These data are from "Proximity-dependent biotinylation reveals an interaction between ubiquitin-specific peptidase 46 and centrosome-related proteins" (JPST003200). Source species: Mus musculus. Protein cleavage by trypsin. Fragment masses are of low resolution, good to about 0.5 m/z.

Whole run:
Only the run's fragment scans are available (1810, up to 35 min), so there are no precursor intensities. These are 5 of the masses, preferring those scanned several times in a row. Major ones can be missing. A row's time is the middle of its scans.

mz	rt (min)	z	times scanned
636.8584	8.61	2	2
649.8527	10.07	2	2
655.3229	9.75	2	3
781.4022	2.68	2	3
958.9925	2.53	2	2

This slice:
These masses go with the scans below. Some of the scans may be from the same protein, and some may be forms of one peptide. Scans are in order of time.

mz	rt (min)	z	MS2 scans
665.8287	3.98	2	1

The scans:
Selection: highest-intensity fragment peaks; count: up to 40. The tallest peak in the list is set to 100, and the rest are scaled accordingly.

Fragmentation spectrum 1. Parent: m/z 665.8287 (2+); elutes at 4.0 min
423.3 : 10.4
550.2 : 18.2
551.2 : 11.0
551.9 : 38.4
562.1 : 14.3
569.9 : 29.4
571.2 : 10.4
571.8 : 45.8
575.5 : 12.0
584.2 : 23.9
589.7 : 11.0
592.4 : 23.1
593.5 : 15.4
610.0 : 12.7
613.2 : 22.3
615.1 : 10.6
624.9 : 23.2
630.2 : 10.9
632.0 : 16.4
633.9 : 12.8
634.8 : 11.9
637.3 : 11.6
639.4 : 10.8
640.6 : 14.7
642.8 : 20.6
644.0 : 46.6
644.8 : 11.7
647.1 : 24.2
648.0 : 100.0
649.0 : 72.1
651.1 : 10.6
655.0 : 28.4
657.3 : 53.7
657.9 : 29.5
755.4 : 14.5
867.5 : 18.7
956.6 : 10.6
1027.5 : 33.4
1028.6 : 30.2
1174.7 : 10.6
Fragment assignments: 657.3 = p-H2O^2+ | 1027.5 = y9 | 592.4 = y5 | 867.5 = b7 | 755.4 = y6 | 956.6 = y8
Sequences that fit:
  FRASNYQSTTR: 99%

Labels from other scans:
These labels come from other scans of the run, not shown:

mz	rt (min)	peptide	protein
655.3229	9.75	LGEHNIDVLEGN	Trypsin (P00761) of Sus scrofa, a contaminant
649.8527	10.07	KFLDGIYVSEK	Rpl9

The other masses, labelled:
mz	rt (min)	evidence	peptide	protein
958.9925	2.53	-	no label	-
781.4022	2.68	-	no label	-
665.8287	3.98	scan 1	FRASNYQSTTR	Cfap20
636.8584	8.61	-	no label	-